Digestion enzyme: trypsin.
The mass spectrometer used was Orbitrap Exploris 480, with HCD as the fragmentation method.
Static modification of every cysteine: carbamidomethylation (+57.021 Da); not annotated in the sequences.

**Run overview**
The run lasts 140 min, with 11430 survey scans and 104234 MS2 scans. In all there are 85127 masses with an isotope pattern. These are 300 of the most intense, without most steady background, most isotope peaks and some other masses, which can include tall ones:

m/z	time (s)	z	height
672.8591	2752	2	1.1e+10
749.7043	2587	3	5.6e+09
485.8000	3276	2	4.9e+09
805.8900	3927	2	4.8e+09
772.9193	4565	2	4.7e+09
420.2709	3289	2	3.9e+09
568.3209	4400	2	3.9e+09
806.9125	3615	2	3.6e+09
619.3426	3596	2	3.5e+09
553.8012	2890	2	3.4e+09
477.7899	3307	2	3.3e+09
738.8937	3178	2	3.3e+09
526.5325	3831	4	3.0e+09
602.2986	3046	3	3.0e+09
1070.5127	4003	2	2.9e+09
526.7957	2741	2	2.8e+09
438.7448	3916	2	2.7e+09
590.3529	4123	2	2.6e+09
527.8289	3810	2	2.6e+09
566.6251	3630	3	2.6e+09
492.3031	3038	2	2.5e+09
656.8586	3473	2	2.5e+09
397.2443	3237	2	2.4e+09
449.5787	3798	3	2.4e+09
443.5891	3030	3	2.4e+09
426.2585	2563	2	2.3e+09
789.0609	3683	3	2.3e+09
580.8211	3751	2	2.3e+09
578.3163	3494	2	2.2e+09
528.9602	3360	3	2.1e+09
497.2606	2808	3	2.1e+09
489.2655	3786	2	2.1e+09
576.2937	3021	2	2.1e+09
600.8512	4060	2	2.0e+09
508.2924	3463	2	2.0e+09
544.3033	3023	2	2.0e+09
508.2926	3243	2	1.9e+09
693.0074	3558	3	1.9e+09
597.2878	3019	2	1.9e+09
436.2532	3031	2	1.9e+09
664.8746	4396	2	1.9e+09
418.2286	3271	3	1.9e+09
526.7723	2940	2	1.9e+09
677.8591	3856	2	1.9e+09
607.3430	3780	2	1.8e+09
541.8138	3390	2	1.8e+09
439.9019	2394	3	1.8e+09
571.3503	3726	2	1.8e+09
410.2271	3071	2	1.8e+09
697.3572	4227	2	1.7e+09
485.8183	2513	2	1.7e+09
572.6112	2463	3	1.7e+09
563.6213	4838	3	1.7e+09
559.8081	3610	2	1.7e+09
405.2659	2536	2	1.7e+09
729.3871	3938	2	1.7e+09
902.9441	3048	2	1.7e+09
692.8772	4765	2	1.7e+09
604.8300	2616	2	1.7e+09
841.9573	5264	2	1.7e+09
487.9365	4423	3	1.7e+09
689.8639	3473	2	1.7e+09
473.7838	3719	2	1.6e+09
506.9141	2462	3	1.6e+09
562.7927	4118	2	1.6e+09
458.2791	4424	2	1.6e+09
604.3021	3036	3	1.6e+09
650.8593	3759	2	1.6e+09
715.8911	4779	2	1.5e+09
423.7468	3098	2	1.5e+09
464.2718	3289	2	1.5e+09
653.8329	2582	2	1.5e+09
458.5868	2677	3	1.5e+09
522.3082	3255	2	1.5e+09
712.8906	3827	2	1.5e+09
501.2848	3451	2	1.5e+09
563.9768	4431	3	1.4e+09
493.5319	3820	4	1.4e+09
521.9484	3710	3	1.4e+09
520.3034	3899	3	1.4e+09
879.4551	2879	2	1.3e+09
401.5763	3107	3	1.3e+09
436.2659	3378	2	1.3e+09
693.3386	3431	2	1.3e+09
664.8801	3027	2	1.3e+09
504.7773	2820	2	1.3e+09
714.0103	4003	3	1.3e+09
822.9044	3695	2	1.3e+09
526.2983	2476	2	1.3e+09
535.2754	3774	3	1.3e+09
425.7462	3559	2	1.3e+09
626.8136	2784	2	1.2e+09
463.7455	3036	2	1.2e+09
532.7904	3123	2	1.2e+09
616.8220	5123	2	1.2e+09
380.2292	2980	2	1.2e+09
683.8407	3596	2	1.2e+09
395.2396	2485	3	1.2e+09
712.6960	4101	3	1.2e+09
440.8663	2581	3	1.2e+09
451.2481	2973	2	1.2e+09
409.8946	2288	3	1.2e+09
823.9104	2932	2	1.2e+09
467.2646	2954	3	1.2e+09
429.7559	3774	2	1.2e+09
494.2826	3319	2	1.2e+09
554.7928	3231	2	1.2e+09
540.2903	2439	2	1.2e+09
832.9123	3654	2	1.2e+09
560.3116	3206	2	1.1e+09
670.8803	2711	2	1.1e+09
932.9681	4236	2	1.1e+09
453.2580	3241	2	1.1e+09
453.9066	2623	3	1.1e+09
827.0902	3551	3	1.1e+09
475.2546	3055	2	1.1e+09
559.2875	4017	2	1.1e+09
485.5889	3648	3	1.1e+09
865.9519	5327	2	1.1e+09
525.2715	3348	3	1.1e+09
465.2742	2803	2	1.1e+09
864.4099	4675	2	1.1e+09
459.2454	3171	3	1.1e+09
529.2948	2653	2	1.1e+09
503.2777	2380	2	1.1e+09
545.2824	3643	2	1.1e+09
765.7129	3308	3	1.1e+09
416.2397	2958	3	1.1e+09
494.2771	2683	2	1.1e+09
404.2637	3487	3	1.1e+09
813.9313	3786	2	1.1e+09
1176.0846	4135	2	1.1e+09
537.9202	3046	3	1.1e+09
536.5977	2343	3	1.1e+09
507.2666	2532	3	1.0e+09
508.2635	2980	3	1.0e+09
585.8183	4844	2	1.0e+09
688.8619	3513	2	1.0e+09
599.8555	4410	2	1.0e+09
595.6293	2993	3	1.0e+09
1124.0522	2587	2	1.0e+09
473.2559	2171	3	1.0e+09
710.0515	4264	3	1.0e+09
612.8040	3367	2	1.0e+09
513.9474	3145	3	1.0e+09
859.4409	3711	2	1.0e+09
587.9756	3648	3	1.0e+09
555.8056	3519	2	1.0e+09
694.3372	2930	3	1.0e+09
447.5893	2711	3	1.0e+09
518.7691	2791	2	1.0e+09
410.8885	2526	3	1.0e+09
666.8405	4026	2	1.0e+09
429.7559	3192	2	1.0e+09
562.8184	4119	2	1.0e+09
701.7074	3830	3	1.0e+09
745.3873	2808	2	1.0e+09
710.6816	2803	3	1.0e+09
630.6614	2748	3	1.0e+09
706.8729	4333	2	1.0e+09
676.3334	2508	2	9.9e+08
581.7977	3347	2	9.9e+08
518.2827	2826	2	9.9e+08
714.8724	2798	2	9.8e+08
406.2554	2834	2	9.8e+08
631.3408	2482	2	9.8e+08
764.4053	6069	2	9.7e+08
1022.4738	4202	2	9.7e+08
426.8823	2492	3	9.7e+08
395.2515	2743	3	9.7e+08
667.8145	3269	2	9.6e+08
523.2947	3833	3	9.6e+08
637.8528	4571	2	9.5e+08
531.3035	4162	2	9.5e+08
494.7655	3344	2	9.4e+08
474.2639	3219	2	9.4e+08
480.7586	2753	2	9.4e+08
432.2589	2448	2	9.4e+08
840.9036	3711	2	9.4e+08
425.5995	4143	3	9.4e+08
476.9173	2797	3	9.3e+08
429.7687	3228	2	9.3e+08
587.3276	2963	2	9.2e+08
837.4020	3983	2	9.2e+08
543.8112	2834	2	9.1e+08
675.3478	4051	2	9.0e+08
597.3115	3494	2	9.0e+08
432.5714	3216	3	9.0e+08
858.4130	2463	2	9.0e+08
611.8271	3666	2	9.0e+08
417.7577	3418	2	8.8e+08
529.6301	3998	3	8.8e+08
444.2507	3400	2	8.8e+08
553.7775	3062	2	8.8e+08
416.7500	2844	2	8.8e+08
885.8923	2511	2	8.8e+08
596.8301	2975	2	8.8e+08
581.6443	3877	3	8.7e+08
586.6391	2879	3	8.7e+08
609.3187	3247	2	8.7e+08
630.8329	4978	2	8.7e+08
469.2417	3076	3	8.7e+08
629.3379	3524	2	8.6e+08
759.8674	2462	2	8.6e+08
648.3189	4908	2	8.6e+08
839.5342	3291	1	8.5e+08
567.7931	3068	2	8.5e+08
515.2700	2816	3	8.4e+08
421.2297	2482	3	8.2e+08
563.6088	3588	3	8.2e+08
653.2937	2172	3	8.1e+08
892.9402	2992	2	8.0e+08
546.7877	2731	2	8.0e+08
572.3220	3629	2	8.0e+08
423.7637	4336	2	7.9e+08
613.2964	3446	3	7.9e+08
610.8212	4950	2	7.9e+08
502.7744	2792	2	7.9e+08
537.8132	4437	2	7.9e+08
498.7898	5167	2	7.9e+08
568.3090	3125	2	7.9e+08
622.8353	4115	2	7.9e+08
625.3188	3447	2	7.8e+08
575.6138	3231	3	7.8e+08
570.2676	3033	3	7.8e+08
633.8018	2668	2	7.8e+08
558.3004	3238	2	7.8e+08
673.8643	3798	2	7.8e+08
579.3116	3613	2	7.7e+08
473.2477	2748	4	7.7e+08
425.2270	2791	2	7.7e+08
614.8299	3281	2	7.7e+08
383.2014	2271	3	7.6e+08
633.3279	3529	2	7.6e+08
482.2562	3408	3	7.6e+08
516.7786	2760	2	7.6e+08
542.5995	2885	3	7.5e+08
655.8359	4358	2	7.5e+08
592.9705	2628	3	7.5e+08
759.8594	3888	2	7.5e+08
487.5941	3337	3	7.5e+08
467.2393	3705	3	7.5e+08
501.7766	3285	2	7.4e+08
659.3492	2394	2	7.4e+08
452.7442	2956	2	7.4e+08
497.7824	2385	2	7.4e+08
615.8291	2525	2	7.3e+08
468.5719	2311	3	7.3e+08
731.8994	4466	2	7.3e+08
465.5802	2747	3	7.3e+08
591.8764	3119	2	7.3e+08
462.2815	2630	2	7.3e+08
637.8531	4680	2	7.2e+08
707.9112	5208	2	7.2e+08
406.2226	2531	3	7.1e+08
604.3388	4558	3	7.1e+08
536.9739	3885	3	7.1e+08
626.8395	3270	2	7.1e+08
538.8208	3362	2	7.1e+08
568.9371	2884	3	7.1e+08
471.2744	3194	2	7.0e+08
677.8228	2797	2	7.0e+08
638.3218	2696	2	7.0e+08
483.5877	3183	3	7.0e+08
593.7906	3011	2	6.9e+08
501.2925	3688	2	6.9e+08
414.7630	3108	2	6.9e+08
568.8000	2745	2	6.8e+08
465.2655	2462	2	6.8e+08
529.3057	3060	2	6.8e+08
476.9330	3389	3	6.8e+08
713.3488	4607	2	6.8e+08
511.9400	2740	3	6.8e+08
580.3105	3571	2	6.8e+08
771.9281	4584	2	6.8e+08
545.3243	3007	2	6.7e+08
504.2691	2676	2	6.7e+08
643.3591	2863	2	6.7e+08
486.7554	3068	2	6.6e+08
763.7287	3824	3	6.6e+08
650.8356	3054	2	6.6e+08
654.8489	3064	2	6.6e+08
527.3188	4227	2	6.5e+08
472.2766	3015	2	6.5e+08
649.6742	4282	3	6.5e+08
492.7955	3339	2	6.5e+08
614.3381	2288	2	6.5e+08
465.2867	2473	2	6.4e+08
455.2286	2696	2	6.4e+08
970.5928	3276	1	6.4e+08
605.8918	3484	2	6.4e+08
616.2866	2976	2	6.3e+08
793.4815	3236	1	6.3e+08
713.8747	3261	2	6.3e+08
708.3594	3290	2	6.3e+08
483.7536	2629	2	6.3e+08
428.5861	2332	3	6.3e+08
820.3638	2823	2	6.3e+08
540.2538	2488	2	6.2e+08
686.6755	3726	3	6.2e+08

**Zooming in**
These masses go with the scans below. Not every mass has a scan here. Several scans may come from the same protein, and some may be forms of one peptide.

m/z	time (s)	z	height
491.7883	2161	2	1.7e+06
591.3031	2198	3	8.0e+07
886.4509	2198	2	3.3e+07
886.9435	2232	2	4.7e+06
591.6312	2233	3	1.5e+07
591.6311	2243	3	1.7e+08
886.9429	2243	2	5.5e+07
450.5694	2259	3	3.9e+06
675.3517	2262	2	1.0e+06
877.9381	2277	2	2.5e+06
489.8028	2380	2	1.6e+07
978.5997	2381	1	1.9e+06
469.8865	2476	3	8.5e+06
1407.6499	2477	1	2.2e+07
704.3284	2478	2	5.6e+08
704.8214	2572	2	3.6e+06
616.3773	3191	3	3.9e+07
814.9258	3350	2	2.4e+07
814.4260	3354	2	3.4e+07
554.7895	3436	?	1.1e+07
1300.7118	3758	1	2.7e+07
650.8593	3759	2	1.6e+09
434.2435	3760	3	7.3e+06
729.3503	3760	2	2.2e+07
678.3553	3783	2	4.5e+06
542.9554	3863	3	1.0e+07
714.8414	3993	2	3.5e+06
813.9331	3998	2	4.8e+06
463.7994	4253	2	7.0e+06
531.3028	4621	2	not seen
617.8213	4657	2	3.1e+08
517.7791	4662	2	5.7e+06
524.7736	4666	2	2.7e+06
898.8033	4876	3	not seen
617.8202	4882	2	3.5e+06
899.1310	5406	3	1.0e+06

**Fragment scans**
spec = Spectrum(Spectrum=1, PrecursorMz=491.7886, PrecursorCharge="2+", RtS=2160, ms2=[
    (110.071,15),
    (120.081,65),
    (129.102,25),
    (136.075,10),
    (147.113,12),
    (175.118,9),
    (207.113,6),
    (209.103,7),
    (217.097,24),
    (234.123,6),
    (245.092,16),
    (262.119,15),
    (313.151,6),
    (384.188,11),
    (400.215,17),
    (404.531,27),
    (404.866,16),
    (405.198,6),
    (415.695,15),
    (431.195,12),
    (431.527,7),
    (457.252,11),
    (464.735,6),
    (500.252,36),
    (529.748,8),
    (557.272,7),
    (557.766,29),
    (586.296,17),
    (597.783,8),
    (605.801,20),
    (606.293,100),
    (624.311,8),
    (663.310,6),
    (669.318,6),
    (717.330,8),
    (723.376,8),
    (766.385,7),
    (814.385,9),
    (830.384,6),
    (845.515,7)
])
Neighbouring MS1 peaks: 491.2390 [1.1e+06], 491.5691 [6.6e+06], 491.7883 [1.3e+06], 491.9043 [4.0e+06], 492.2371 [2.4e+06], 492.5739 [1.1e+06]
Identified fragments: 147.113 is y1 +K; 845.515 is y8; 209.103 is b2 +HA; 624.311 is b6; 723.376 is b7 +V; 129.102 is y1-H2O; 606.293 is b6-H2O; 110.071 is immonium H
Rank 1: HANTTVVIK (secure, 99%)

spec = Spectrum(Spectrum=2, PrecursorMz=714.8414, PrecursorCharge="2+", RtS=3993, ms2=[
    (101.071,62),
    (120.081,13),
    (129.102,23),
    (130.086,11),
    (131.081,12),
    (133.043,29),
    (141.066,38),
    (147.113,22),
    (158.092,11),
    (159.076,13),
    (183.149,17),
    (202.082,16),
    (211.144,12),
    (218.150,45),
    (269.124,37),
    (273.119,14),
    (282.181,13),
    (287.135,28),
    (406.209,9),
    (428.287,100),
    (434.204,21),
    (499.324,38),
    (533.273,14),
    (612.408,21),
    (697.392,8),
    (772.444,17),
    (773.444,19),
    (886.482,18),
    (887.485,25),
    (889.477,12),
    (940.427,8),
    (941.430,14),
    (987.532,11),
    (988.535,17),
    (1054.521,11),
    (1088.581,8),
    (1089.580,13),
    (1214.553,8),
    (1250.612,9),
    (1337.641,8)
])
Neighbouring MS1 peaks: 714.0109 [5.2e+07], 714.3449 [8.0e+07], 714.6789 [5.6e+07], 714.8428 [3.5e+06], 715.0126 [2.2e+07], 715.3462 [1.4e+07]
Identified fragments: 147.113 is y1 +K; 218.150 is y2 +A; 940.427 is y8; 129.102 is y1-H2O; 130.086 is y1-NH3; 133.043 is immonium C(cam); 941.430 is y8 isotope
Rank 1: ITCLSLDDYEAK at M+1 (favoured, 70%)

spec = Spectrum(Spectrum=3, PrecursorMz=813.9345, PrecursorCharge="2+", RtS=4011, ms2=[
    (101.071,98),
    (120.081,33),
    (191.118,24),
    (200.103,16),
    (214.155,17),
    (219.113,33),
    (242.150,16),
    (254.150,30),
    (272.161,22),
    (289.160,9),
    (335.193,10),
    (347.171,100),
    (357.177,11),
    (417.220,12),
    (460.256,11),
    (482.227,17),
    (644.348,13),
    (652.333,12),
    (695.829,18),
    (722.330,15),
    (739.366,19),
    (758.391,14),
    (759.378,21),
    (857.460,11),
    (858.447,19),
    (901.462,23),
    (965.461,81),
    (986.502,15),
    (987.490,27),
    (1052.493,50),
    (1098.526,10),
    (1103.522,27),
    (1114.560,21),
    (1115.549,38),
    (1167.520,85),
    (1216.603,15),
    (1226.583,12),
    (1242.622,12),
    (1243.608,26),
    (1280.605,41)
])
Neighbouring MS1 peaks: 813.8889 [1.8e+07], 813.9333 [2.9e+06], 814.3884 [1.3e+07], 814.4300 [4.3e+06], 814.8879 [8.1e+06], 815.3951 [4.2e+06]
Identified fragments: 289.160 is y2 +NR; 417.220 is y3 +Q; 644.348 is y5 +NL; 758.391 is y6 +N; 857.460 is y7 +V; 986.502 is y8 +E; 1114.560 is y9 +Q; 1242.622 is y10 +Q; 272.161 is b3 +ISA; 254.150 is b3-H2O; 101.071 is immonium Q
Rank 1: ISALQQEVNNLQNR (probable, 90%)
Likely also present: FAQIDSPESGIM[+15.9949]TSK (2+), giving 219.113 is b2; 335.193 is y3; 347.171 is b3; 460.256 is b4; 482.227 is y4; 652.333 is y6; 739.366 is y7; 965.461 is y9; 1052.493 is y10; 1167.520 is y11; 1280.605 is y12

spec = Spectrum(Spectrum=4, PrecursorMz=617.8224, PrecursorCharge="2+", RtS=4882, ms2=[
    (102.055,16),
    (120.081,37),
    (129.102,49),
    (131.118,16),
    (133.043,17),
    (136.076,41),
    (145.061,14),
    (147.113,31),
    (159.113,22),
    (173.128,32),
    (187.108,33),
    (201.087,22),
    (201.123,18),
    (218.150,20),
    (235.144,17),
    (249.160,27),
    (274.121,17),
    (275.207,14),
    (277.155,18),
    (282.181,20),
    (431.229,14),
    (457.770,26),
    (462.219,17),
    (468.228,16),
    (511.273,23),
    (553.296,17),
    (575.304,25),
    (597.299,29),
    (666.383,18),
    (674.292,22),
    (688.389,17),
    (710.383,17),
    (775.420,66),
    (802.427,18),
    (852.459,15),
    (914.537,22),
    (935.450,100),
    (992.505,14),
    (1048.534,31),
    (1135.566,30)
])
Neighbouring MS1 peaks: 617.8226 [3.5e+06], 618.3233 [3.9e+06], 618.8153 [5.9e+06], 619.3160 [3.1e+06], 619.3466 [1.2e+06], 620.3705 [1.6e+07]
Identified fragments: 147.113 is y1 +K; 218.150 is y2 +A; 462.219 is y4 +ED; 575.304 is y5 +I; 688.389 is y6 +I; 775.420 is y7 +S; 935.450 is y8 +C; 468.228 is y8++; 1048.534 is y9 +I; 1135.566 is y10 +S; 187.108 is b2 +VS; 129.102 is y1-H2O; 201.123 is y2-NH3; 282.181 is b3-H2O; 159.113 is a2; 274.121 is int. IC; 102.055 is immonium E; 133.043 is immonium C(cam)
Rank 1: VSICSIIEDAK (secure, 99%)

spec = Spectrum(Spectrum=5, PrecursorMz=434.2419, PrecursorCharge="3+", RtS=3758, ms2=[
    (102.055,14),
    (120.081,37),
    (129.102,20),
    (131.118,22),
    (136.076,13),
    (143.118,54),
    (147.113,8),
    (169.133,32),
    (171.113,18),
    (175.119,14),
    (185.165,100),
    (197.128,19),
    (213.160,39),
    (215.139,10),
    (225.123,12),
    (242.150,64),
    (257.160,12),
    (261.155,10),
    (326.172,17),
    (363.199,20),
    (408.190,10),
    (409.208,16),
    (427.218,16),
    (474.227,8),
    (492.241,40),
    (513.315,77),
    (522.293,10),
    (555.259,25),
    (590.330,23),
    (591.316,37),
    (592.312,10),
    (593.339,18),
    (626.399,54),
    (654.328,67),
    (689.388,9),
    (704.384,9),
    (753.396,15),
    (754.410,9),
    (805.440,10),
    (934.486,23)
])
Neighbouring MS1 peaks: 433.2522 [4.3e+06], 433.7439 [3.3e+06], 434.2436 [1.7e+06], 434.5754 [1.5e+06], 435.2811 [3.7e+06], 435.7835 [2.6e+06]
Identified fragments: 175.119 is y1 +R; 363.199 is y3 +TS; 492.241 is y4 +E; 591.316 is y5 +V; 805.440 is y7 +TI; 934.486 is y8 +E; 171.113 is b2 +AV; 474.227 is y4-H2O; 143.118 is a2; 326.172 is int. PVE; 427.218 is int. PVET; 102.055 is immonium E
Rank 1: AVPVETIVETSR (secure, 99%)

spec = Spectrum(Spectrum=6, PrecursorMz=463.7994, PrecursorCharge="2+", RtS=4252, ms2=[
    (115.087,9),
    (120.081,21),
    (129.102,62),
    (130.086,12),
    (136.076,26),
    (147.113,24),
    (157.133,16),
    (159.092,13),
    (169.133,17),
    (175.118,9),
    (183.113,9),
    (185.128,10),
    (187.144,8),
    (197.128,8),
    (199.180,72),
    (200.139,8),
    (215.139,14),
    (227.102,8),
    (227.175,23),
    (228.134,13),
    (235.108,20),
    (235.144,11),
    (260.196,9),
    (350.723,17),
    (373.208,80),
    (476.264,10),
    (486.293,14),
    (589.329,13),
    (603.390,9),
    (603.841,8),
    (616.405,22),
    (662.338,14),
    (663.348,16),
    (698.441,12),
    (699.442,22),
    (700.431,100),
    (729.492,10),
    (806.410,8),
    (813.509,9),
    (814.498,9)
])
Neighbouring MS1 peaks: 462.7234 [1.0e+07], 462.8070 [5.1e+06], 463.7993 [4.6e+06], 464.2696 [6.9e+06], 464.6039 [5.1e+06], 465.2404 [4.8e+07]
Identified fragments: 147.113 is y1 +K; 373.208 is y3 +PE; 486.293 is y4 +I; 700.431 is y6 +TL; 813.509 is y7 +L; 227.175 is b2 +LL; 129.102 is y1-H2O; 130.086 is y1-NH3; 199.180 is a2; 187.144 is int. LT-CO; 197.128 is int. LT-H2O; 215.139 is int. LT; 227.102 is int. PE
Rank 1: LLTLIPEK (secure, 99%)

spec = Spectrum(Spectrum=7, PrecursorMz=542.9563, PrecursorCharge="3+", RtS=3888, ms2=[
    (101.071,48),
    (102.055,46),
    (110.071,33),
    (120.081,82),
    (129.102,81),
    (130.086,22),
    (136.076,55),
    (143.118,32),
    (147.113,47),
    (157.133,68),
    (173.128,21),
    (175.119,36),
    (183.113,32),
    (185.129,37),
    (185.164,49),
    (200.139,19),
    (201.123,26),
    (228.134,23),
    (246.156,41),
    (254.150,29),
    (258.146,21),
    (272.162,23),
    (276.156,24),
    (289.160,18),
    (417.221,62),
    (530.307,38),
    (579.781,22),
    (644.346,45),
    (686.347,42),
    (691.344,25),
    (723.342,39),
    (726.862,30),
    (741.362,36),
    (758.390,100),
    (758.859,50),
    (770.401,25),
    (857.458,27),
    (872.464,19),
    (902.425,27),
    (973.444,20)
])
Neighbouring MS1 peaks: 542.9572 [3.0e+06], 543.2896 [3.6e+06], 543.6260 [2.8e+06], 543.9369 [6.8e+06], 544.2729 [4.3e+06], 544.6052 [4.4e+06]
Same neutral mass as scan 3, at another charge, but 2 min earlier. Shared peaks include scan 3's b3, y2, y3, y5, y6 and y7.
Identified fragments: 175.119 is y1 +R; 289.160 is y2 +N; 417.221 is y3 +Q; 530.307 is y4 +L; 644.346 is y5 +N; 758.390 is y6 +N; 857.458 is y7 +V; 201.123 is b2 +IS; 272.162 is b3 +A; 770.401 is b7; 741.362 is y6-NH3; 183.113 is b2-H2O; 254.150 is b3-H2O; 173.128 is a2; 101.071 is immonium Q; 102.055 is immonium E
Rank 1: ISALQQEVNNLQNR (secure, 99%)

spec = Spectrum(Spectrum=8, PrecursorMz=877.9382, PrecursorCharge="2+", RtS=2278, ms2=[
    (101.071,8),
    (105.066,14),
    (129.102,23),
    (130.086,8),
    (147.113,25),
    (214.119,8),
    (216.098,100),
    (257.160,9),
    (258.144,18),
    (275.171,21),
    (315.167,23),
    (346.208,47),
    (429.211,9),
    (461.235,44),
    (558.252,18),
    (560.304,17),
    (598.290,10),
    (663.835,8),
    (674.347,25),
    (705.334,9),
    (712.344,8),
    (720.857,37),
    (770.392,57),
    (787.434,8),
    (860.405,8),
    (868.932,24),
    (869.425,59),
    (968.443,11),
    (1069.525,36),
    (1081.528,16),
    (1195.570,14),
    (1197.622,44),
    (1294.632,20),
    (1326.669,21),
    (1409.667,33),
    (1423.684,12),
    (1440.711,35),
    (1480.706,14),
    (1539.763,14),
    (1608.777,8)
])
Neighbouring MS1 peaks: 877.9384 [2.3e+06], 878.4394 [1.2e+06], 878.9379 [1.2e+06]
Identified fragments: 147.113 is y1 +K; 275.171 is y2 +Q; 346.208 is y3 +A; 461.235 is y4 +D; 560.304 is y5 +V; 674.347 is y6 +N; 787.434 is y7 +I; 1069.525 is y10 +N[-17.0265]GQ; 1197.622 is y11 +K; 1326.669 is y12 +E; 663.835 is y12++; 1440.711 is y13 +N; 720.857 is y13++; 1539.763 is y14 +V; 770.392 is y14++; 216.098 is b2 +SQ; 315.167 is b3 +V; 429.211 is b4 +N; 558.252 is b5 +E; 968.443 is b9; 1081.528 is b10 +I; 1195.570 is b11 +N; 598.290 is b11++; 1294.632 is b12 +V; 1409.667 is b13 +D; 705.334 is b13++; 1480.706 is b14 +A; 129.102 is y1-H2O; 130.086 is y1-NH3; 257.160 is y2-H2O; 258.144 is y2-NH3; 1423.684 is y13-NH3; 712.344 is y13-NH3++; 868.932 is precursor-H2O++; 869.425 is precursor-NH3++; 214.119 is int. VN; 101.071 is immonium Q
Rank 1: SQVNEKN[-17.0265]GQINVDAQK (uncertain, 45%) or SQVNEKNGQ[-17.0265]INVDAQK (outside chance, 30%)

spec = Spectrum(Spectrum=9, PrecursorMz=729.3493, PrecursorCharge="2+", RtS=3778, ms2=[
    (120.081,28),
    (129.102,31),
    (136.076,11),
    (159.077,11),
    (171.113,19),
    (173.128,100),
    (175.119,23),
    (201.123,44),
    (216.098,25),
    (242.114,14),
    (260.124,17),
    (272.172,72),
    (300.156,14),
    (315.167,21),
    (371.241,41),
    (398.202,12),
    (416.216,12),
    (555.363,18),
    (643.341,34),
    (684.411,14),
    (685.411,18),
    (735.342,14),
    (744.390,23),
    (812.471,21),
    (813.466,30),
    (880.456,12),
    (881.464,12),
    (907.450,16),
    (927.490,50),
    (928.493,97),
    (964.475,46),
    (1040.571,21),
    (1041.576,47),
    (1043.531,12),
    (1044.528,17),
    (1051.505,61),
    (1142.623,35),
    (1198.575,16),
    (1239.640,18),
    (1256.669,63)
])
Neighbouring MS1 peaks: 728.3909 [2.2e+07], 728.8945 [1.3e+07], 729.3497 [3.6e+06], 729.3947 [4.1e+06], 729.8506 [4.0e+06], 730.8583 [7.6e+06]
Identified fragments: 175.119 is y1 +R; 643.341 is y5; 744.390 is y6 +T; 907.450 is y7 +Y; 964.475 is y8 +G; 1051.505 is y9 +S; 1198.575 is y10 +F; 159.077 is b2 +TG; 260.124 is b3 +T; 242.114 is b3-H2O; 120.081 is immonium F; 136.076 is immonium Y
Rank 1: TGTFSGYTPEELR (secure, 99%)

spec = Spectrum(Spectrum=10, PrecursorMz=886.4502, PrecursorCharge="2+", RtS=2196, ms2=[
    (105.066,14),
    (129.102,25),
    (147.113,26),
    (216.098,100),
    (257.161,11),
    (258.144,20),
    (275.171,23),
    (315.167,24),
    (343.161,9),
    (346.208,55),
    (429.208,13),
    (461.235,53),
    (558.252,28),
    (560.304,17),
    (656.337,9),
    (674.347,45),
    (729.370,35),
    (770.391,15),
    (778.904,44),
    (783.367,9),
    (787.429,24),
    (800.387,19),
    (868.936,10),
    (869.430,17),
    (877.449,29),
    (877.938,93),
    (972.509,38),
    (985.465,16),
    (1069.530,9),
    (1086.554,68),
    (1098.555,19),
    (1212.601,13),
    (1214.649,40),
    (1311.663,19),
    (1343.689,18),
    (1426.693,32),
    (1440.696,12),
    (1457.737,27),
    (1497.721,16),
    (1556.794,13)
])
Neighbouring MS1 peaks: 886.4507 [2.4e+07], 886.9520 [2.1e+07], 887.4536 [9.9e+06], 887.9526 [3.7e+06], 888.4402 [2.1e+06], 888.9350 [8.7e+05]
Identified fragments: 147.113 is y1 +K; 275.171 is y2 +Q; 346.208 is y3 +A; 461.235 is y4 +D; 560.304 is y5 +V; 674.347 is y6 +N; 787.429 is y7 +I; 972.509 is y9 +GQ; 1086.554 is y10 +N; 1214.649 is y11 +K; 1343.689 is y12 +E; 1457.737 is y13 +N; 729.370 is y13++; 1556.794 is y14 +V; 778.904 is y14++; 216.098 is b2 +SQ; 315.167 is b3 +V; 429.208 is b4 +N; 558.252 is b5 +E; 800.387 is b7 +KN; 985.465 is b9 +GQ; 1098.555 is b10 +I; 1212.601 is b11 +N; 1311.663 is b12 +V; 656.337 is b12++; 1426.693 is b13 +D; 1497.721 is b14 +A; 129.102 is y1-H2O; 257.161 is y2-H2O; 258.144 is y2-NH3; 1069.530 is y10-NH3; 1440.696 is y13-NH3; 783.367 is b7-NH3; 877.449 is precursor-H2O++; 877.938 is precursor-NH3++; 343.161 is int. VNE
Rank 1: SQVNEKNGQINVDAQK (secure, 99%)

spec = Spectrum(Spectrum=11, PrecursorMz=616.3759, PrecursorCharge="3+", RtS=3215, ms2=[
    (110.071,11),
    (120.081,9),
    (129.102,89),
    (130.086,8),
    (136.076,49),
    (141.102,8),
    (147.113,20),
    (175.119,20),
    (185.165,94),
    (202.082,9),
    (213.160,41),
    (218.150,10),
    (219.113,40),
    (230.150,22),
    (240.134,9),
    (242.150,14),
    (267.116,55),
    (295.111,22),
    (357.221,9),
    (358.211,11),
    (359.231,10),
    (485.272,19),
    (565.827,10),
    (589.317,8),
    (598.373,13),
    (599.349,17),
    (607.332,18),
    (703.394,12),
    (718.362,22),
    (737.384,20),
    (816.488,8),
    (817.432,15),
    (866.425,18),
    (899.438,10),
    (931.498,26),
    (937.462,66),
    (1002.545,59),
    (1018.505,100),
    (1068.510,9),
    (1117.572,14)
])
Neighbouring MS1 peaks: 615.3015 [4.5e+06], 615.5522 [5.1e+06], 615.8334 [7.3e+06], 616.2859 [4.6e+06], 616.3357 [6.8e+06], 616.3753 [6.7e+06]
Identified fragments: -
Rank 1: no peptide assigned

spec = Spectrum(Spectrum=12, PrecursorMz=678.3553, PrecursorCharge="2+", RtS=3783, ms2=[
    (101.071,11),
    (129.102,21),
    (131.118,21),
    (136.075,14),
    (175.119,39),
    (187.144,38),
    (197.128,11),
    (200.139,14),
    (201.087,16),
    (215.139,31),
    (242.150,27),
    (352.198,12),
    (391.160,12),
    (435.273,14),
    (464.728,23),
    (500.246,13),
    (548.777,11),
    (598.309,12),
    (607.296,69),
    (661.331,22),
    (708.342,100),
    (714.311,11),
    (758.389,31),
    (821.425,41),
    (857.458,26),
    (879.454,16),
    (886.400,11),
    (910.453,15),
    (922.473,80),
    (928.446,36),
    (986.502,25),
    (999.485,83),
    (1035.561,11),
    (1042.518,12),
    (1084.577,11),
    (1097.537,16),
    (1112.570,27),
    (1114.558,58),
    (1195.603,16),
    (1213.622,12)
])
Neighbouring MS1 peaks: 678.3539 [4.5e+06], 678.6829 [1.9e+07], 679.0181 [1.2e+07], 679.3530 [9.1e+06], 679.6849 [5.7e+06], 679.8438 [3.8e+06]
Against scan 7, this peptide measures about 271.15 Da lighter. Recurring here: scan 7's y1, y6 and y7.
Identified fragments: 175.119 is y1 +R; 758.389 is y6; 857.458 is y7 +V; 986.502 is y8 +E; 1114.558 is y9 +Q; 242.150 is b2 +LQ; 1097.537 is y9-NH3; 548.777 is y9-H2O++; 352.198 is b3-H2O; 101.071 is immonium Q
Rank 1: LQQEVNNLQNR (secure, 99%)

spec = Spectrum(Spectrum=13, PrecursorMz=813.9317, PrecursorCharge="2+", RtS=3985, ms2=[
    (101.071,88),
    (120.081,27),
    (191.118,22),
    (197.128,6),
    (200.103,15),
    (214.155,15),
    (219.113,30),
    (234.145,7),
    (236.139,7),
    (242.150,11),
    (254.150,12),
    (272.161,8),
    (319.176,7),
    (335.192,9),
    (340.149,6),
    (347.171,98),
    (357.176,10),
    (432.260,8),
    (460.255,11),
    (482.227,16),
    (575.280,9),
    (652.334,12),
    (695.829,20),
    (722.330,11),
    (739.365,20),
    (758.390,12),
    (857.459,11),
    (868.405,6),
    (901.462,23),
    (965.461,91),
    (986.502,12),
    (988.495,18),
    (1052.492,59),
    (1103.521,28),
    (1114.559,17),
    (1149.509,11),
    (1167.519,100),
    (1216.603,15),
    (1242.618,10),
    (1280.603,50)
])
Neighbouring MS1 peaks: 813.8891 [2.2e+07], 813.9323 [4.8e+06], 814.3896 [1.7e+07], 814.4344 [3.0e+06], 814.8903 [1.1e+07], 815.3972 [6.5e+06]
The same neutral mass as scan 7, in a different charge state, but 2 min later. Shared peaks include that scan's b3, y6 and y7.
Identified fragments: 758.390 is y6; 857.459 is y7 +V; 986.502 is y8 +E; 1114.559 is y9 +Q; 1242.618 is y10 +Q; 272.161 is b3 +ISA; 254.150 is b3-H2O; 101.071 is immonium Q
Rank 1: ISALQQEVNNLQNR (probable, 90%)
Likely also present: FAQIDSPESGIM[+15.9949]TSK (2+), giving 219.113 is b2; 234.145 is y2; 335.192 is y3; 347.171 is b3; 460.255 is b4; 482.227 is y4; 575.280 is b5; 652.334 is y6; 739.365 is y7; 868.405 is y8; 965.461 is y9; 1052.492 is y10; 1167.519 is y11; 1280.603 is y12

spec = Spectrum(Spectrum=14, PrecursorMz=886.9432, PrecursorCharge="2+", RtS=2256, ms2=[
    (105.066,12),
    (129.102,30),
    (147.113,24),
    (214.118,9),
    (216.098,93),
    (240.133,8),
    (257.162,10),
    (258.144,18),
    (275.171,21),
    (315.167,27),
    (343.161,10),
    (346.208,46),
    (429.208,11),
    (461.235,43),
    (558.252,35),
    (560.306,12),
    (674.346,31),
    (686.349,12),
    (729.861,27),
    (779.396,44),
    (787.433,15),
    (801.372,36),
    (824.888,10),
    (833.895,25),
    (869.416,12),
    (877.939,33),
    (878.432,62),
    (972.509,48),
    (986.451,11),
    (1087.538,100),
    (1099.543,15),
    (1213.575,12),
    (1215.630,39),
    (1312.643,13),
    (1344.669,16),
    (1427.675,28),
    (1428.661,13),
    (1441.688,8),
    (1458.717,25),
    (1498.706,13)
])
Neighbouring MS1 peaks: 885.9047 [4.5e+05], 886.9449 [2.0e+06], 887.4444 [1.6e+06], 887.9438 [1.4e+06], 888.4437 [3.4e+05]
Against scan 10, this peptide measures about 0.99 Da heavier. The peaks in common include scan 10's y1, y2, y3, y4, y5, y6, y7 and y9. Shifted by that mass: that scan's b7 to 801.372, b9 to 986.451, b10 to 1099.543, b11 to 1213.575, b12 to 1312.643.
Identified fragments: 147.113 is y1 +K; 275.171 is y2 +Q; 346.208 is y3 +A; 461.235 is y4 +D; 560.306 is y5 +V; 674.346 is y6 +N; 787.433 is y7 +I; 972.509 is y9 +GQ; 1087.538 is y10 +N[+0.9840]; 1215.630 is y11 +K; 1344.669 is y12 +E; 1458.717 is y13 +N; 729.861 is y13++; 779.396 is y14++ +V; 216.098 is b2 +SQ; 315.167 is b3 +V; 429.208 is b4 +N; 558.252 is b5 +E; 686.349 is b6 +K; 801.372 is b7 +N[+0.9840]; 986.451 is b9 +GQ; 1099.543 is b10 +I; 1213.575 is b11 +N; 1312.643 is b12 +V; 1427.675 is b13 +D; 1498.706 is b14 +A; 129.102 is y1-H2O; 257.162 is y2-H2O; 258.144 is y2-NH3; 1441.688 is y13-NH3; 877.939 is precursor-H2O++; 878.432 is precursor-NH3++; 214.118 is int. VN; 343.161 is int. VNE
Rank 1: SQVNEKN[+0.9840]GQINVDAQK (secure, 99%)

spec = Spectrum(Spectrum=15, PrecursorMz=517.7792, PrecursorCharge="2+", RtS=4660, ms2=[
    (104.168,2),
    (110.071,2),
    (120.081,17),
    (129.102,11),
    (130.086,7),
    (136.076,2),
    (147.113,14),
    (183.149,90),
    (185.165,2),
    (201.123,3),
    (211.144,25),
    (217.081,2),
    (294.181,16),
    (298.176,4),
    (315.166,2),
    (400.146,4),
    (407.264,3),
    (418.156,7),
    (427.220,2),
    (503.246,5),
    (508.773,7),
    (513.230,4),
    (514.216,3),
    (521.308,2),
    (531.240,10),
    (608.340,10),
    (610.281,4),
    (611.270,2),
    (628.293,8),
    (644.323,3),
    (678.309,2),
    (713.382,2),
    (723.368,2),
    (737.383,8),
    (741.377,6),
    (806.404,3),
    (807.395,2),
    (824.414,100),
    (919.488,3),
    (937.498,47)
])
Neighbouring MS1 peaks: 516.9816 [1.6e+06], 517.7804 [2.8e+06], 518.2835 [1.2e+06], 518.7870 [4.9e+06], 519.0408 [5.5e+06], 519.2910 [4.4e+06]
Identified fragments: 147.113 is y1 +K; 294.181 is y2 +F; 407.264 is y3 +L; 201.123 is b2 +SL; 531.240 is b5 +ENS; 628.293 is b6 +P; 741.377 is b7 +L; 129.102 is y1-H2O; 130.086 is y1-NH3; 513.230 is b5-H2O; 514.216 is b5-NH3; 610.281 is b6-H2O; 611.270 is b6-NH3; 723.368 is b7-H2O; 503.246 is a5; 713.382 is a7; 508.773 is precursor-H2O++; 298.176 is int. SPL; 120.081 is immonium F
Rank 1: SLENSPLFK (probable, 90%) or PISVNYVDK (outside chance, 5%)

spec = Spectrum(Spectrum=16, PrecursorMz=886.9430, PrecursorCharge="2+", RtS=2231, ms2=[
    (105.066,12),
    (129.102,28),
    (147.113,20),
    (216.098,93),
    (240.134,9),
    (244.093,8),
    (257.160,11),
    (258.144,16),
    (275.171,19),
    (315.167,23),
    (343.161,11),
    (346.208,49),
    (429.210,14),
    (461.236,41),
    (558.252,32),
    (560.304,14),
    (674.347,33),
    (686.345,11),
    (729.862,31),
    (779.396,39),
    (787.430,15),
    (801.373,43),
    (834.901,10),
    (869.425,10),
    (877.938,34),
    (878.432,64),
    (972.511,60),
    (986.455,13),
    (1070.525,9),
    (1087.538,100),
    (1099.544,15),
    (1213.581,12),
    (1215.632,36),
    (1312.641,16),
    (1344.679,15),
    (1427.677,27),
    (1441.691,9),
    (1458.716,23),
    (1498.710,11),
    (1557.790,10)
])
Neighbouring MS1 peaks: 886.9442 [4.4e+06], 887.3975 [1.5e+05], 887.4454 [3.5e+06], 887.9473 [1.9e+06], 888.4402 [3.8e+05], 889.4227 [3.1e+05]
Same precursor as scan 14 and at about the same time. The peaks in common include that scan's y7, y9, y10, y11, y12, y13, y13++ and y14++.
Identified fragments: 147.113 is y1 +K; 275.171 is y2 +Q; 346.208 is y3 +A; 461.236 is y4 +D; 560.304 is y5 +V; 674.347 is y6 +N; 787.430 is y7 +I; 972.511 is y9 +GQ; 1087.538 is y10 +N[+0.9840]; 1215.632 is y11 +K; 1344.679 is y12 +E; 1458.716 is y13 +N; 729.862 is y13++; 1557.790 is y14 +V; 779.396 is y14++; 216.098 is b2 +SQ; 315.167 is b3 +V; 429.210 is b4 +N; 558.252 is b5 +E; 686.345 is b6 +K; 801.373 is b7 +N[+0.9840]; 986.455 is b9 +GQ; 1099.544 is b10 +I; 1213.581 is b11 +N; 1312.641 is b12 +V; 1427.677 is b13 +D; 1498.710 is b14 +A; 129.102 is y1-H2O; 257.160 is y2-H2O; 258.144 is y2-NH3; 1441.691 is y13-NH3; 877.938 is precursor-H2O++; 878.432 is precursor-NH3++; 244.093 is int. NE; 343.161 is int. VNE
Rank 1: SQVNEKN[+0.9840]GQINVDAQK (secure, 99%)

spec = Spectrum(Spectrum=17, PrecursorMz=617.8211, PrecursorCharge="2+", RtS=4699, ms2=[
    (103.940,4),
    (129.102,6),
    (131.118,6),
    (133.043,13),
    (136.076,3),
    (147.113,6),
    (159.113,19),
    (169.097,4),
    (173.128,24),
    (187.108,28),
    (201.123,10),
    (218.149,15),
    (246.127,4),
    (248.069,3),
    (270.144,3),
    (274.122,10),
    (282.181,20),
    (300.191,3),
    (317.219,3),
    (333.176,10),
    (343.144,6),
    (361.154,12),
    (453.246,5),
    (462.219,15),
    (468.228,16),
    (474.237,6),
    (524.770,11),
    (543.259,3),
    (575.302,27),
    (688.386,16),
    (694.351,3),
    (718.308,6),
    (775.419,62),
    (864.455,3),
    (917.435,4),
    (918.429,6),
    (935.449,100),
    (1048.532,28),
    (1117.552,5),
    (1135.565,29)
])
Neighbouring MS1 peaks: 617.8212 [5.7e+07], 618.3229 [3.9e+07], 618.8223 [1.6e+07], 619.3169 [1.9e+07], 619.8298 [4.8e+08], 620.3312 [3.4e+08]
The same precursor as scan 4, but 3 min earlier. Recurring here: that scan's y4, y5, y6, y7, y8, y8++, y9 and y10.
Identified fragments: 147.113 is y1 +K; 218.149 is y2 +A; 333.176 is y3 +D; 462.219 is y4 +E; 575.302 is y5 +I; 688.386 is y6 +I; 775.419 is y7 +S; 935.449 is y8 +C; 468.228 is y8++; 1048.532 is y9 +I; 524.770 is y9++; 1135.565 is y10 +S; 187.108 is b2 +VS; 300.191 is b3 +I; 129.102 is y1-H2O; 201.123 is y2-NH3; 917.435 is y8-H2O; 918.429 is y8-NH3; 1117.552 is y10-H2O; 169.097 is b2-H2O; 282.181 is b3-H2O; 159.113 is a2; 246.127 is int. IC-CO; 248.069 is int. CS; 274.122 is int. IC; 343.144 is int. SIC-H2O; 361.154 is int. SIC; 474.237 is int. ICSI; 133.043 is immonium C(cam)
Rank 1: VSICSIIEDAK (secure, 99%)

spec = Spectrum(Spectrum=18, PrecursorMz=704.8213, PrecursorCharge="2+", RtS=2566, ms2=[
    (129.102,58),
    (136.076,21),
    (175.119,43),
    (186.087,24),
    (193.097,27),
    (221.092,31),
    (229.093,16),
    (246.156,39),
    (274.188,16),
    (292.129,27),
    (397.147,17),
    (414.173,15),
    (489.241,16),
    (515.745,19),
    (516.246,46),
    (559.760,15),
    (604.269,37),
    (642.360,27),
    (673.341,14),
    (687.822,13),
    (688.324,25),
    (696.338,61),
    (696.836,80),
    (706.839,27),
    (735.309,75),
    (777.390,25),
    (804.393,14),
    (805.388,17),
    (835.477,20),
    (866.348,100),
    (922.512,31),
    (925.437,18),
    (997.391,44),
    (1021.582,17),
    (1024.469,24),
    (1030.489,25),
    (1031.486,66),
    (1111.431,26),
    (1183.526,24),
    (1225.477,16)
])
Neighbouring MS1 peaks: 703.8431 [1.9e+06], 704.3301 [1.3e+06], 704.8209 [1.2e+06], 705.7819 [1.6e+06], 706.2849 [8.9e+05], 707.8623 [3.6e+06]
Identified fragments: 175.119 is y1 +R; 246.156 is y2 +A; 1030.489 is y10; 515.745 is y10++; 221.092 is b2 +GY; 292.129 is b3 +A; 193.097 is a2; 136.076 is immonium Y
Rank 1: GYASPEGSAEVN[+0.9840]AR (probable, 85%)

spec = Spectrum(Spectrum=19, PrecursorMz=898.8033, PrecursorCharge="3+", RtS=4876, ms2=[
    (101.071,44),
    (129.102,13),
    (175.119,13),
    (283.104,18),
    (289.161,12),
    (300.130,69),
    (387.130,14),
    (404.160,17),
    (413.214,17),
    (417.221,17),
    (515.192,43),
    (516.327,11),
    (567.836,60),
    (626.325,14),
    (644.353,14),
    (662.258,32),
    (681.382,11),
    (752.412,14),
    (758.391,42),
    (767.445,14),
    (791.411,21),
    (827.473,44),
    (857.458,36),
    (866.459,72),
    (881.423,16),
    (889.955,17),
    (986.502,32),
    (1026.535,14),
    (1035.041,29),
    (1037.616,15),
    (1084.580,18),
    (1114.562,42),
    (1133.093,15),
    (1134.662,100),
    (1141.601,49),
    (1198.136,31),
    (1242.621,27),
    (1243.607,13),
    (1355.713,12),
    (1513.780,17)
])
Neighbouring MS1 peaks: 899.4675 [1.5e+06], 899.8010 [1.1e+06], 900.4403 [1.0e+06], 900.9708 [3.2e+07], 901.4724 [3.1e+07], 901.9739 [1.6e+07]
Relative to scan 3, this peptide measures about 1067.53 Da heavier. The peaks in common include that scan's y2, y3, y5, y6, y7, y8, y9 and y10.
Identified fragments: 175.119 is y1 +R; 289.161 is y2 +N; 417.221 is y3 +Q; 644.353 is y5 +NL; 758.391 is y6 +N; 857.458 is y7 +V; 986.502 is y8 +E; 1114.562 is y9 +Q; 1242.621 is y10 +Q; 1355.713 is y11 +L; 1513.780 is y13 +SA; 1035.041 is y18++; 1084.580 is y19++ +V; 1141.601 is y20++ +N; 1198.136 is y21++ +I; 300.130 is b3 +NGQ; 413.214 is b4 +I; 626.325 is b6 +NV; 1026.535 is y18-NH3++; 1133.093 is y20-NH3++; 283.104 is b3-NH3; 101.071 is immonium Q
Rank 1: NGQINVDAQKISALQQEVNNLQNR (secure, 99%)

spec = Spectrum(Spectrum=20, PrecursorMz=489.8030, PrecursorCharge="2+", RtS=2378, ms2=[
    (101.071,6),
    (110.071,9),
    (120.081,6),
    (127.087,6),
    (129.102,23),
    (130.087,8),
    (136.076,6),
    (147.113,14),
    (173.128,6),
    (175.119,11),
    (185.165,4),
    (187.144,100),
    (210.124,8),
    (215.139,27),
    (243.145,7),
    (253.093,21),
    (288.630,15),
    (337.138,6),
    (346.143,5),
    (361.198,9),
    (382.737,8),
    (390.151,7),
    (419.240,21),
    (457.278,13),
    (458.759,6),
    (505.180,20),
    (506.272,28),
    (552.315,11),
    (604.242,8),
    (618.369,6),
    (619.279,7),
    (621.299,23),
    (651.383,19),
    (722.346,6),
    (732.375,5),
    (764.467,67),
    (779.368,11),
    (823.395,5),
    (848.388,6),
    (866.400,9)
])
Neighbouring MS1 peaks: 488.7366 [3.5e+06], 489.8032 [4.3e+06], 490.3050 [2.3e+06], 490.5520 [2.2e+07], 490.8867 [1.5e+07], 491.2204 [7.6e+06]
Identified fragments: 147.113 is y1 +K; 552.315 is y4 +NKY; 651.383 is y5 +V; 764.467 is y6 +L; 382.737 is y6++; 215.139 is b2 +TI; 129.102 is y1-H2O; 130.087 is y1-NH3; 187.144 is a2; 243.145 is int. NK; 136.076 is immonium Y
Rank 1: TILVNKYK (secure, 99%)

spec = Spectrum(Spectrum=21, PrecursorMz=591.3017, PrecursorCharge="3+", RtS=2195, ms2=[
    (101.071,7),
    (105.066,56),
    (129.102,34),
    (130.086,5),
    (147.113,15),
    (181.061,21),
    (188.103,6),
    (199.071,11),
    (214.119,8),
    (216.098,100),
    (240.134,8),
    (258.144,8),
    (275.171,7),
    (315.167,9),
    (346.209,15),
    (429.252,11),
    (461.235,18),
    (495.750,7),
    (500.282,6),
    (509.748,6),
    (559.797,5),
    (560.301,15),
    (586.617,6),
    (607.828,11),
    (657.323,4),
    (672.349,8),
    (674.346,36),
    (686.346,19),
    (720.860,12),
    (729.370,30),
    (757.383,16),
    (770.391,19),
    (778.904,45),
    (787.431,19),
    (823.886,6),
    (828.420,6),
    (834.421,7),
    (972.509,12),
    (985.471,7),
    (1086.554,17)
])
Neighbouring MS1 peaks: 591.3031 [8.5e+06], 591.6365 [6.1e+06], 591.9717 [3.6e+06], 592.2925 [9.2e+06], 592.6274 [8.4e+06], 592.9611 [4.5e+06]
Same neutral mass as scan 10, in a different charge state and at about the same time. Shared peaks include that scan's y4, y5, y6, y7, y9, y10, y13++ and y14++.
Identified fragments: 147.113 is y1 +K; 275.171 is y2 +Q; 346.209 is y3 +A; 461.235 is y4 +D; 560.301 is y5 +V; 674.346 is y6 +N; 787.431 is y7 +I; 972.509 is y9 +GQ; 1086.554 is y10 +N; 607.828 is y11++ +K; 672.349 is y12++ +E; 729.370 is y13++ +N; 778.904 is y14++ +V; 216.098 is b2 +SQ; 315.167 is b3 +V; 686.346 is b6 +NEK; 985.471 is b9 +NGQ; 129.102 is y1-H2O; 130.086 is y1-NH3; 258.144 is y2-NH3; 657.323 is y6-NH3; 720.860 is y13-NH3++; 834.421 is y15-NH3++; 199.071 is b2-NH3; 188.103 is a2; 214.119 is int. VN; 101.071 is immonium Q
Rank 1: SQVNEKNGQINVDAQK (secure, 99%)

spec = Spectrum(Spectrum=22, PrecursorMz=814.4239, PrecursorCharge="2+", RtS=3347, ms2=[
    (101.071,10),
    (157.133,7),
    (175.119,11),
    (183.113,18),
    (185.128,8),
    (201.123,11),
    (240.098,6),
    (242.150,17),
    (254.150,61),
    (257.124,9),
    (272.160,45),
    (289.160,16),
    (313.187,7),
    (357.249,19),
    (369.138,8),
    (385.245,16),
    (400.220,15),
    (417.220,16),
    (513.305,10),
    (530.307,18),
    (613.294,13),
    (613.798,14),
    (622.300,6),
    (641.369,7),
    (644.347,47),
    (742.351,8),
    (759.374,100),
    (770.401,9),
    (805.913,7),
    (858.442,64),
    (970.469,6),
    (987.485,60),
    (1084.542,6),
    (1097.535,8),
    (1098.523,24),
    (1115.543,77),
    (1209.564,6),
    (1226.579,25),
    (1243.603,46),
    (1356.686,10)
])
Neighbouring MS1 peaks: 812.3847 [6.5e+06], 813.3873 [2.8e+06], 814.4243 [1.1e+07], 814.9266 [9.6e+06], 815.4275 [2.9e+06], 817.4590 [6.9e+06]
Against scan 3, the neutral mass is about 0.98 Da heavier. The peaks in common include that scan's b3, y2, y3 and y5. Shifted by that mass: that scan's y6 to 759.374, y7 to 858.442, y8 to 987.485, y9 to 1115.543, y10 to 1243.603.
Identified fragments: 175.119 is y1 +R; 289.160 is y2 +N; 417.220 is y3 +Q; 530.307 is y4 +L; 644.347 is y5 +N; 759.374 is y6 +N[+0.9840]; 858.442 is y7 +V; 987.485 is y8 +E; 1115.543 is y9 +Q; 1243.603 is y10 +Q; 622.300 is y10++; 1356.686 is y11 +L; 201.123 is b2 +IS; 272.160 is b3 +A; 385.245 is b4 +L; 513.305 is b5 +Q; 770.401 is b7 +QE; 742.351 is y6-NH3; 1097.535 is y9-H2O; 1226.579 is y10-NH3; 613.294 is y10-H2O++; 183.113 is b2-H2O; 254.150 is b3-H2O; 357.249 is a4; 805.913 is precursor-NH3++; 157.133 is int. AL-CO; 185.128 is int. AL; 242.150 is int. LQ; 257.124 is int. QQ; 313.187 is int. ALQ; 400.220 is int. SALQ; 101.071 is immonium Q; 613.798 is y10-H2O++ isotope
Rank 1: ISALQQEVN[+0.9840]NLQNR (probable, 95%) or ISALQQEVNN[+0.9840]LQNR (outside chance, 5%)

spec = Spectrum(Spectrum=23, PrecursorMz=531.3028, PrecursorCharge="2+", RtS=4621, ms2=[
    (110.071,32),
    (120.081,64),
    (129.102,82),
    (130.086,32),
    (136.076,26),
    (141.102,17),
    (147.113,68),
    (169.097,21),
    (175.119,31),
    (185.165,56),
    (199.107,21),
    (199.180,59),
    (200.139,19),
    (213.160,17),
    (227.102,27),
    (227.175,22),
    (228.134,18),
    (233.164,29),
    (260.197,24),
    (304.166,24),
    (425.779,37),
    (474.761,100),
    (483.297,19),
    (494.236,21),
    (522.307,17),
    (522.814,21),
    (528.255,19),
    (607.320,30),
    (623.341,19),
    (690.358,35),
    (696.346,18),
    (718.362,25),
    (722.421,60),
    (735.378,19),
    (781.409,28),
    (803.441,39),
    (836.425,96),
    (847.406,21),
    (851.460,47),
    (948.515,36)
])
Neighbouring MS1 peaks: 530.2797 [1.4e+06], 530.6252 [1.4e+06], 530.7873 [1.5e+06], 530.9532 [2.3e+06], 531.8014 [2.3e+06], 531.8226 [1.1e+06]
Identified fragments: 175.119 is y1 +R; 522.307 is y4 +VTF; 722.421 is y6 +SI; 851.460 is y7 +E; 948.515 is y8 +P; 474.761 is y8++; 120.081 is immonium F
Rank 1: IPESIVTFR (secure, 99%)
Likely also present: LITQLFGDR (2+), giving 227.175 is b2; 494.236 is y4; 607.320 is y5; 735.378 is y6; 836.425 is y7

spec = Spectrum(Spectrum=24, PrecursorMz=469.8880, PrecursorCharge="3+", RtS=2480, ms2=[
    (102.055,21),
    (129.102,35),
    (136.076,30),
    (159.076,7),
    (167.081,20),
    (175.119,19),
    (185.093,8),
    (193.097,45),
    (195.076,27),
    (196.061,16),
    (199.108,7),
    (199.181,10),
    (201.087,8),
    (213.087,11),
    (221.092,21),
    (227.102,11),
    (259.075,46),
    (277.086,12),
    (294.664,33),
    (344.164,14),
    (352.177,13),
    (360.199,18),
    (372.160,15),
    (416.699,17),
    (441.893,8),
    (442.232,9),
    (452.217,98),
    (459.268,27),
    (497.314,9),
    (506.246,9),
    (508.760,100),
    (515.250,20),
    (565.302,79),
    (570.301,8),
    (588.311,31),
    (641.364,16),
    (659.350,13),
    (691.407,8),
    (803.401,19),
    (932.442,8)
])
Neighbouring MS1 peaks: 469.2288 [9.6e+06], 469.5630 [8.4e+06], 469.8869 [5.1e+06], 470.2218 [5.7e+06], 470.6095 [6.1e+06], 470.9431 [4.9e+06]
Against scan 18, this peptide measures about 0.99 Da lighter. Recurring here: scan 18's b2 and y1. Shifted by that mass, divided by the ion's charge: that scan's y10++ to 515.250.
Identified fragments: 175.119 is y1 +R; 360.199 is y3 +NA; 459.268 is y4 +V; 588.311 is y5 +E; 659.350 is y6 +A; 803.401 is y8 +GS; 932.442 is y9 +E; 515.250 is y10++ +P; 221.092 is b2 +GY; 570.301 is y5-H2O; 506.246 is y10-H2O++; 193.097 is a2; 102.055 is immonium E; 136.076 is immonium Y
Rank 1: GYASPEGSAEVNAR (secure, 99%)

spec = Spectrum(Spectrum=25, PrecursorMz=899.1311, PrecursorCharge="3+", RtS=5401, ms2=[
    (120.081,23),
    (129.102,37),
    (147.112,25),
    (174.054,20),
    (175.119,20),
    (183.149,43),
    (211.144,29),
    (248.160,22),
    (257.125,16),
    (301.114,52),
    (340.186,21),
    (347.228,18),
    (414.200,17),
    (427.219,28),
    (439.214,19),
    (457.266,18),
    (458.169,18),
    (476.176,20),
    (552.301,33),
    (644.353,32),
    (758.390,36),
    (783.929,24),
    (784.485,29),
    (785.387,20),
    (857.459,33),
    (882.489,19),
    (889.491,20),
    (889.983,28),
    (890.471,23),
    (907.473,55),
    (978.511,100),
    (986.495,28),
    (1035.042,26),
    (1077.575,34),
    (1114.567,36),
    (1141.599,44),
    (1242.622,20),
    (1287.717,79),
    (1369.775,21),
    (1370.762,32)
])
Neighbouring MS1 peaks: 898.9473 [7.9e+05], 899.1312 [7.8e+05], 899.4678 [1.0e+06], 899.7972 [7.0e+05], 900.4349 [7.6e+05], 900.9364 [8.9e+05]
Relative to scan 19, the neutral mass is about 0.98 Da heavier. Shared peaks include that scan's y5, y6, y7, y8, y9, y10, y18++ and y20++. Moved by the same mass: that scan's b3 to 301.114, b4 to 414.200.
Identified fragments: 175.119 is y1 +R; 644.353 is y5; 758.390 is y6 +N; 857.459 is y7 +V; 986.495 is y8 +E; 1114.567 is y9 +Q; 1242.622 is y10 +Q; 1035.042 is y18++; 1141.599 is y20++ +NV; 301.114 is b3 +N[+0.9840]GQ; 414.200 is b4 +I
Rank 1: N[+0.9840]GQINVDAQKISALQQEVNNLQNR (probable, 85%)

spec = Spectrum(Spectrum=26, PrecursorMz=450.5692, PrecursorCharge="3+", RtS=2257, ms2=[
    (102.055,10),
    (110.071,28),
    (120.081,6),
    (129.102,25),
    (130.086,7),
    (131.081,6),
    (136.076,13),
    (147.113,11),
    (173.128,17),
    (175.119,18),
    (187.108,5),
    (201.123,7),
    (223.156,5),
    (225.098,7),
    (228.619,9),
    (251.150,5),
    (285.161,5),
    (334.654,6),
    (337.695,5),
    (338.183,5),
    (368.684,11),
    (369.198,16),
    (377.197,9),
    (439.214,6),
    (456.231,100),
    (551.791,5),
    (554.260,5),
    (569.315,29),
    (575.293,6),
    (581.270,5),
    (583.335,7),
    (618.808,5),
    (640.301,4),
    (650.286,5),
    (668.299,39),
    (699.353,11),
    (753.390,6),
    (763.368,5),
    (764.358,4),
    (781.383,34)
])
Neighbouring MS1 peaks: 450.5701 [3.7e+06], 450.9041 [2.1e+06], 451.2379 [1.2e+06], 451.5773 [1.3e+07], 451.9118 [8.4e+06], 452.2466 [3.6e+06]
Identified fragments: 175.119 is y1 +R; 369.198 is y3 +GH; 456.231 is y4 +S; 228.619 is y4++; 569.315 is y5 +L; 285.161 is y5++; 575.293 is y10++; 618.808 is y11++ +S; 201.123 is b2 +IS; 338.183 is b3 +H; 554.260 is b5 +SE; 668.299 is b6 +N; 334.654 is b6++; 781.383 is b7 +L; 650.286 is b6-H2O; 763.368 is b7-H2O; 764.358 is b7-NH3; 173.128 is a2; 640.301 is a6; 753.390 is a7; 225.098 is int. SH; 102.055 is immonium E; 110.071 is immonium H
Rank 1: ISHSENLLSGHR (secure, 99%)

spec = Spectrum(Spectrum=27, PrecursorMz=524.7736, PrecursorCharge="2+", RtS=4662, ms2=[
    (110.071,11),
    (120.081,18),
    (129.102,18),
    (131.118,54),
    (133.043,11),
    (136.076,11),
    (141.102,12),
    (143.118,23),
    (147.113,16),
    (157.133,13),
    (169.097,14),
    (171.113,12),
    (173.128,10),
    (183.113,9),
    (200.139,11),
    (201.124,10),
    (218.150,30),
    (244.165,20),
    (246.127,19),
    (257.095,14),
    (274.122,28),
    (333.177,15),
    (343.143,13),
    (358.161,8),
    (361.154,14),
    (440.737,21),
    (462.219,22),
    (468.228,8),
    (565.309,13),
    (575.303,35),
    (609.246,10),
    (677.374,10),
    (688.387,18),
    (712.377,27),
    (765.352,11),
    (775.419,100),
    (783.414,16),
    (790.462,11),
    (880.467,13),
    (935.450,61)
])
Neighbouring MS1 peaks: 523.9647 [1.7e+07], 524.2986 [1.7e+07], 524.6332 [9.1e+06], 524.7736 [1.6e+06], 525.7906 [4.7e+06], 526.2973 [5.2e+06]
Against scan 17, the neutral mass is about 186.10 Da lighter. The peaks in common include scan 17's y2, y3, y4, y5, y6, y7, y8 and y8++.
Identified fragments: 147.113 is y1 +K; 218.150 is y2 +A; 333.177 is y3 +D; 462.219 is y4 +E; 575.303 is y5 +I; 688.387 is y6 +I; 775.419 is y7 +S; 935.450 is y8 +C; 468.228 is y8++; 274.122 is b2 +IC; 361.154 is b3 +S; 129.102 is y1-H2O; 200.139 is y2-H2O; 201.124 is y2-NH3; 343.143 is b3-H2O; 246.127 is a2; 358.161 is int. IED; 133.043 is immonium C(cam)
Rank 1: ICSIIEDAK (secure, 99%)

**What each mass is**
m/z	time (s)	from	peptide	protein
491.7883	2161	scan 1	HANTTVVIK	OmpA family protein (A0A3E4KW00)
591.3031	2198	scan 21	SQVNEKNGQINVDAQK	OmpA family protein (A0A3E4KW00)
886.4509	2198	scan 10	SQVNEKNGQINVDAQK	OmpA family protein (A0A3E4KW00)
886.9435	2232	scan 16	SQVNEKN[+0.9840]GQINVDAQK	OmpA family protein (A0A3E4KW00)
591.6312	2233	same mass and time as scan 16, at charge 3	SQVNEKN[+0.9840]GQINVDAQK	OmpA family protein (A0A3E4KW00)
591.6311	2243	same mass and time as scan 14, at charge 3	SQVNEKN[+0.9840]GQINVDAQK	OmpA family protein (A0A3E4KW00)
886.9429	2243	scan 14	SQVNEKN[+0.9840]GQINVDAQK	OmpA family protein (A0A3E4KW00)
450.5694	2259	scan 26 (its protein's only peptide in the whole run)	ISHSENLLSGHR	Uncharacterized protein (A0A6N2WVV2) (rests on one peptide)
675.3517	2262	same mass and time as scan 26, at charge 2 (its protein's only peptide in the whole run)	ISHSENLLSGHR	Uncharacterized protein (A0A6N2WVV2) (rests on one peptide)
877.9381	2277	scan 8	SQVNEKN[-17.0265]GQINVDAQK (only a guess)	OmpA family protein (A0A3E4KW00), if the peptide is right
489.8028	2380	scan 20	TILVNKYK	OmpA family protein (A0A3E4KW00)
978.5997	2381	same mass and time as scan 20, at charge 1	TILVNKYK	OmpA family protein (A0A3E4KW00)
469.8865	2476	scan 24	GYASPEGSAEVNAR	OmpA family protein (A0A3E4KW00)
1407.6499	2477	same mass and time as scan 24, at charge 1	GYASPEGSAEVNAR	OmpA family protein (A0A3E4KW00)
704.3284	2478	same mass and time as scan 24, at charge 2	GYASPEGSAEVNAR	OmpA family protein (A0A3E4KW00)
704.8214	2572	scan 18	GYASPEGSAEVN[+0.9840]AR	OmpA family protein (A0A3E4KW00)
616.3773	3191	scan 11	not assigned	-
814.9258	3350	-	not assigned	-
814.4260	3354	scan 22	ISALQQEVN[+0.9840]NLQNR (site uncertain)	OmpA family protein (A0A3E4KW00)
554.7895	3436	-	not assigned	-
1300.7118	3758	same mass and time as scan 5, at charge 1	AVPVETIVETSR	OmpA family protein (A0A3E4KW00)
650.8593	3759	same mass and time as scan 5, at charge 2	AVPVETIVETSR	OmpA family protein (A0A3E4KW00)
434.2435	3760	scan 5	AVPVETIVETSR	OmpA family protein (A0A3E4KW00)
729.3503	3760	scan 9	TGTFSGYTPEELR	Thiamine phosphate synthase (A0A3E4KT22)
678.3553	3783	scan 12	LQQEVNNLQNR	OmpA family protein (A0A3E4KW00)
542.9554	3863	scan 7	ISALQQEVNNLQNR	OmpA family protein (A0A3E4KW00)
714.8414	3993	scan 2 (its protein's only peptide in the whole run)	ITCLSLDDYEAK at M+1 (uncertain)	Uncharacterized protein (A0A6N2WVV2), if the peptide is right (rests on one peptide)
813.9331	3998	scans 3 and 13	ISALQQEVNNLQNR	OmpA family protein (A0A3E4KW00)
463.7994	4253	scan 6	LLTLIPEK	Thiamine phosphate synthase (A0A3E4KT22)
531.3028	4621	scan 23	IPESIVTFR	OmpA family protein (A0A3E4KW00)
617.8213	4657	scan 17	VSICSIIEDAK	OmpA family protein (A0A3E4KW00)
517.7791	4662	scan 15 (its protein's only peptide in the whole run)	SLENSPLFK	Tetratricopeptide repeat protein (A0A6I0S2X9) (rests on one peptide)
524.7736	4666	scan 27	ICSIIEDAK	OmpA family protein (A0A3E4KW00)
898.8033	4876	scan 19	NGQINVDAQKISALQQEVNNLQNR	OmpA family protein (A0A3E4KW00)
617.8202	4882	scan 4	VSICSIIEDAK	OmpA family protein (A0A3E4KW00)
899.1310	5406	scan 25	N[+0.9840]GQINVDAQKISALQQEVNNLQNR	OmpA family protein (A0A3E4KW00)

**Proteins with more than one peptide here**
- Scans 1, 3, 4, 5, 7, 10, 12, 13, 14, 16, 17, 18, 19, 20, 21, 22, 23, 24, 25 and 27: 11 peptides of OmpA family protein (DWX27_07550, A0A3E4KW00, Bacteroides intestinalis). These scans cover residues 227-277, 301-323, 334-341 and 366-376 of its 376 residues. Scan 8 may belong here too.
- Scans 6 and 9: 2 peptides of Thiamine phosphate synthase (DWX27_00455, A0A3E4KT22, Bacteroides intestinalis). These scans cover residues 45-52 and 123-135 of its 202 residues.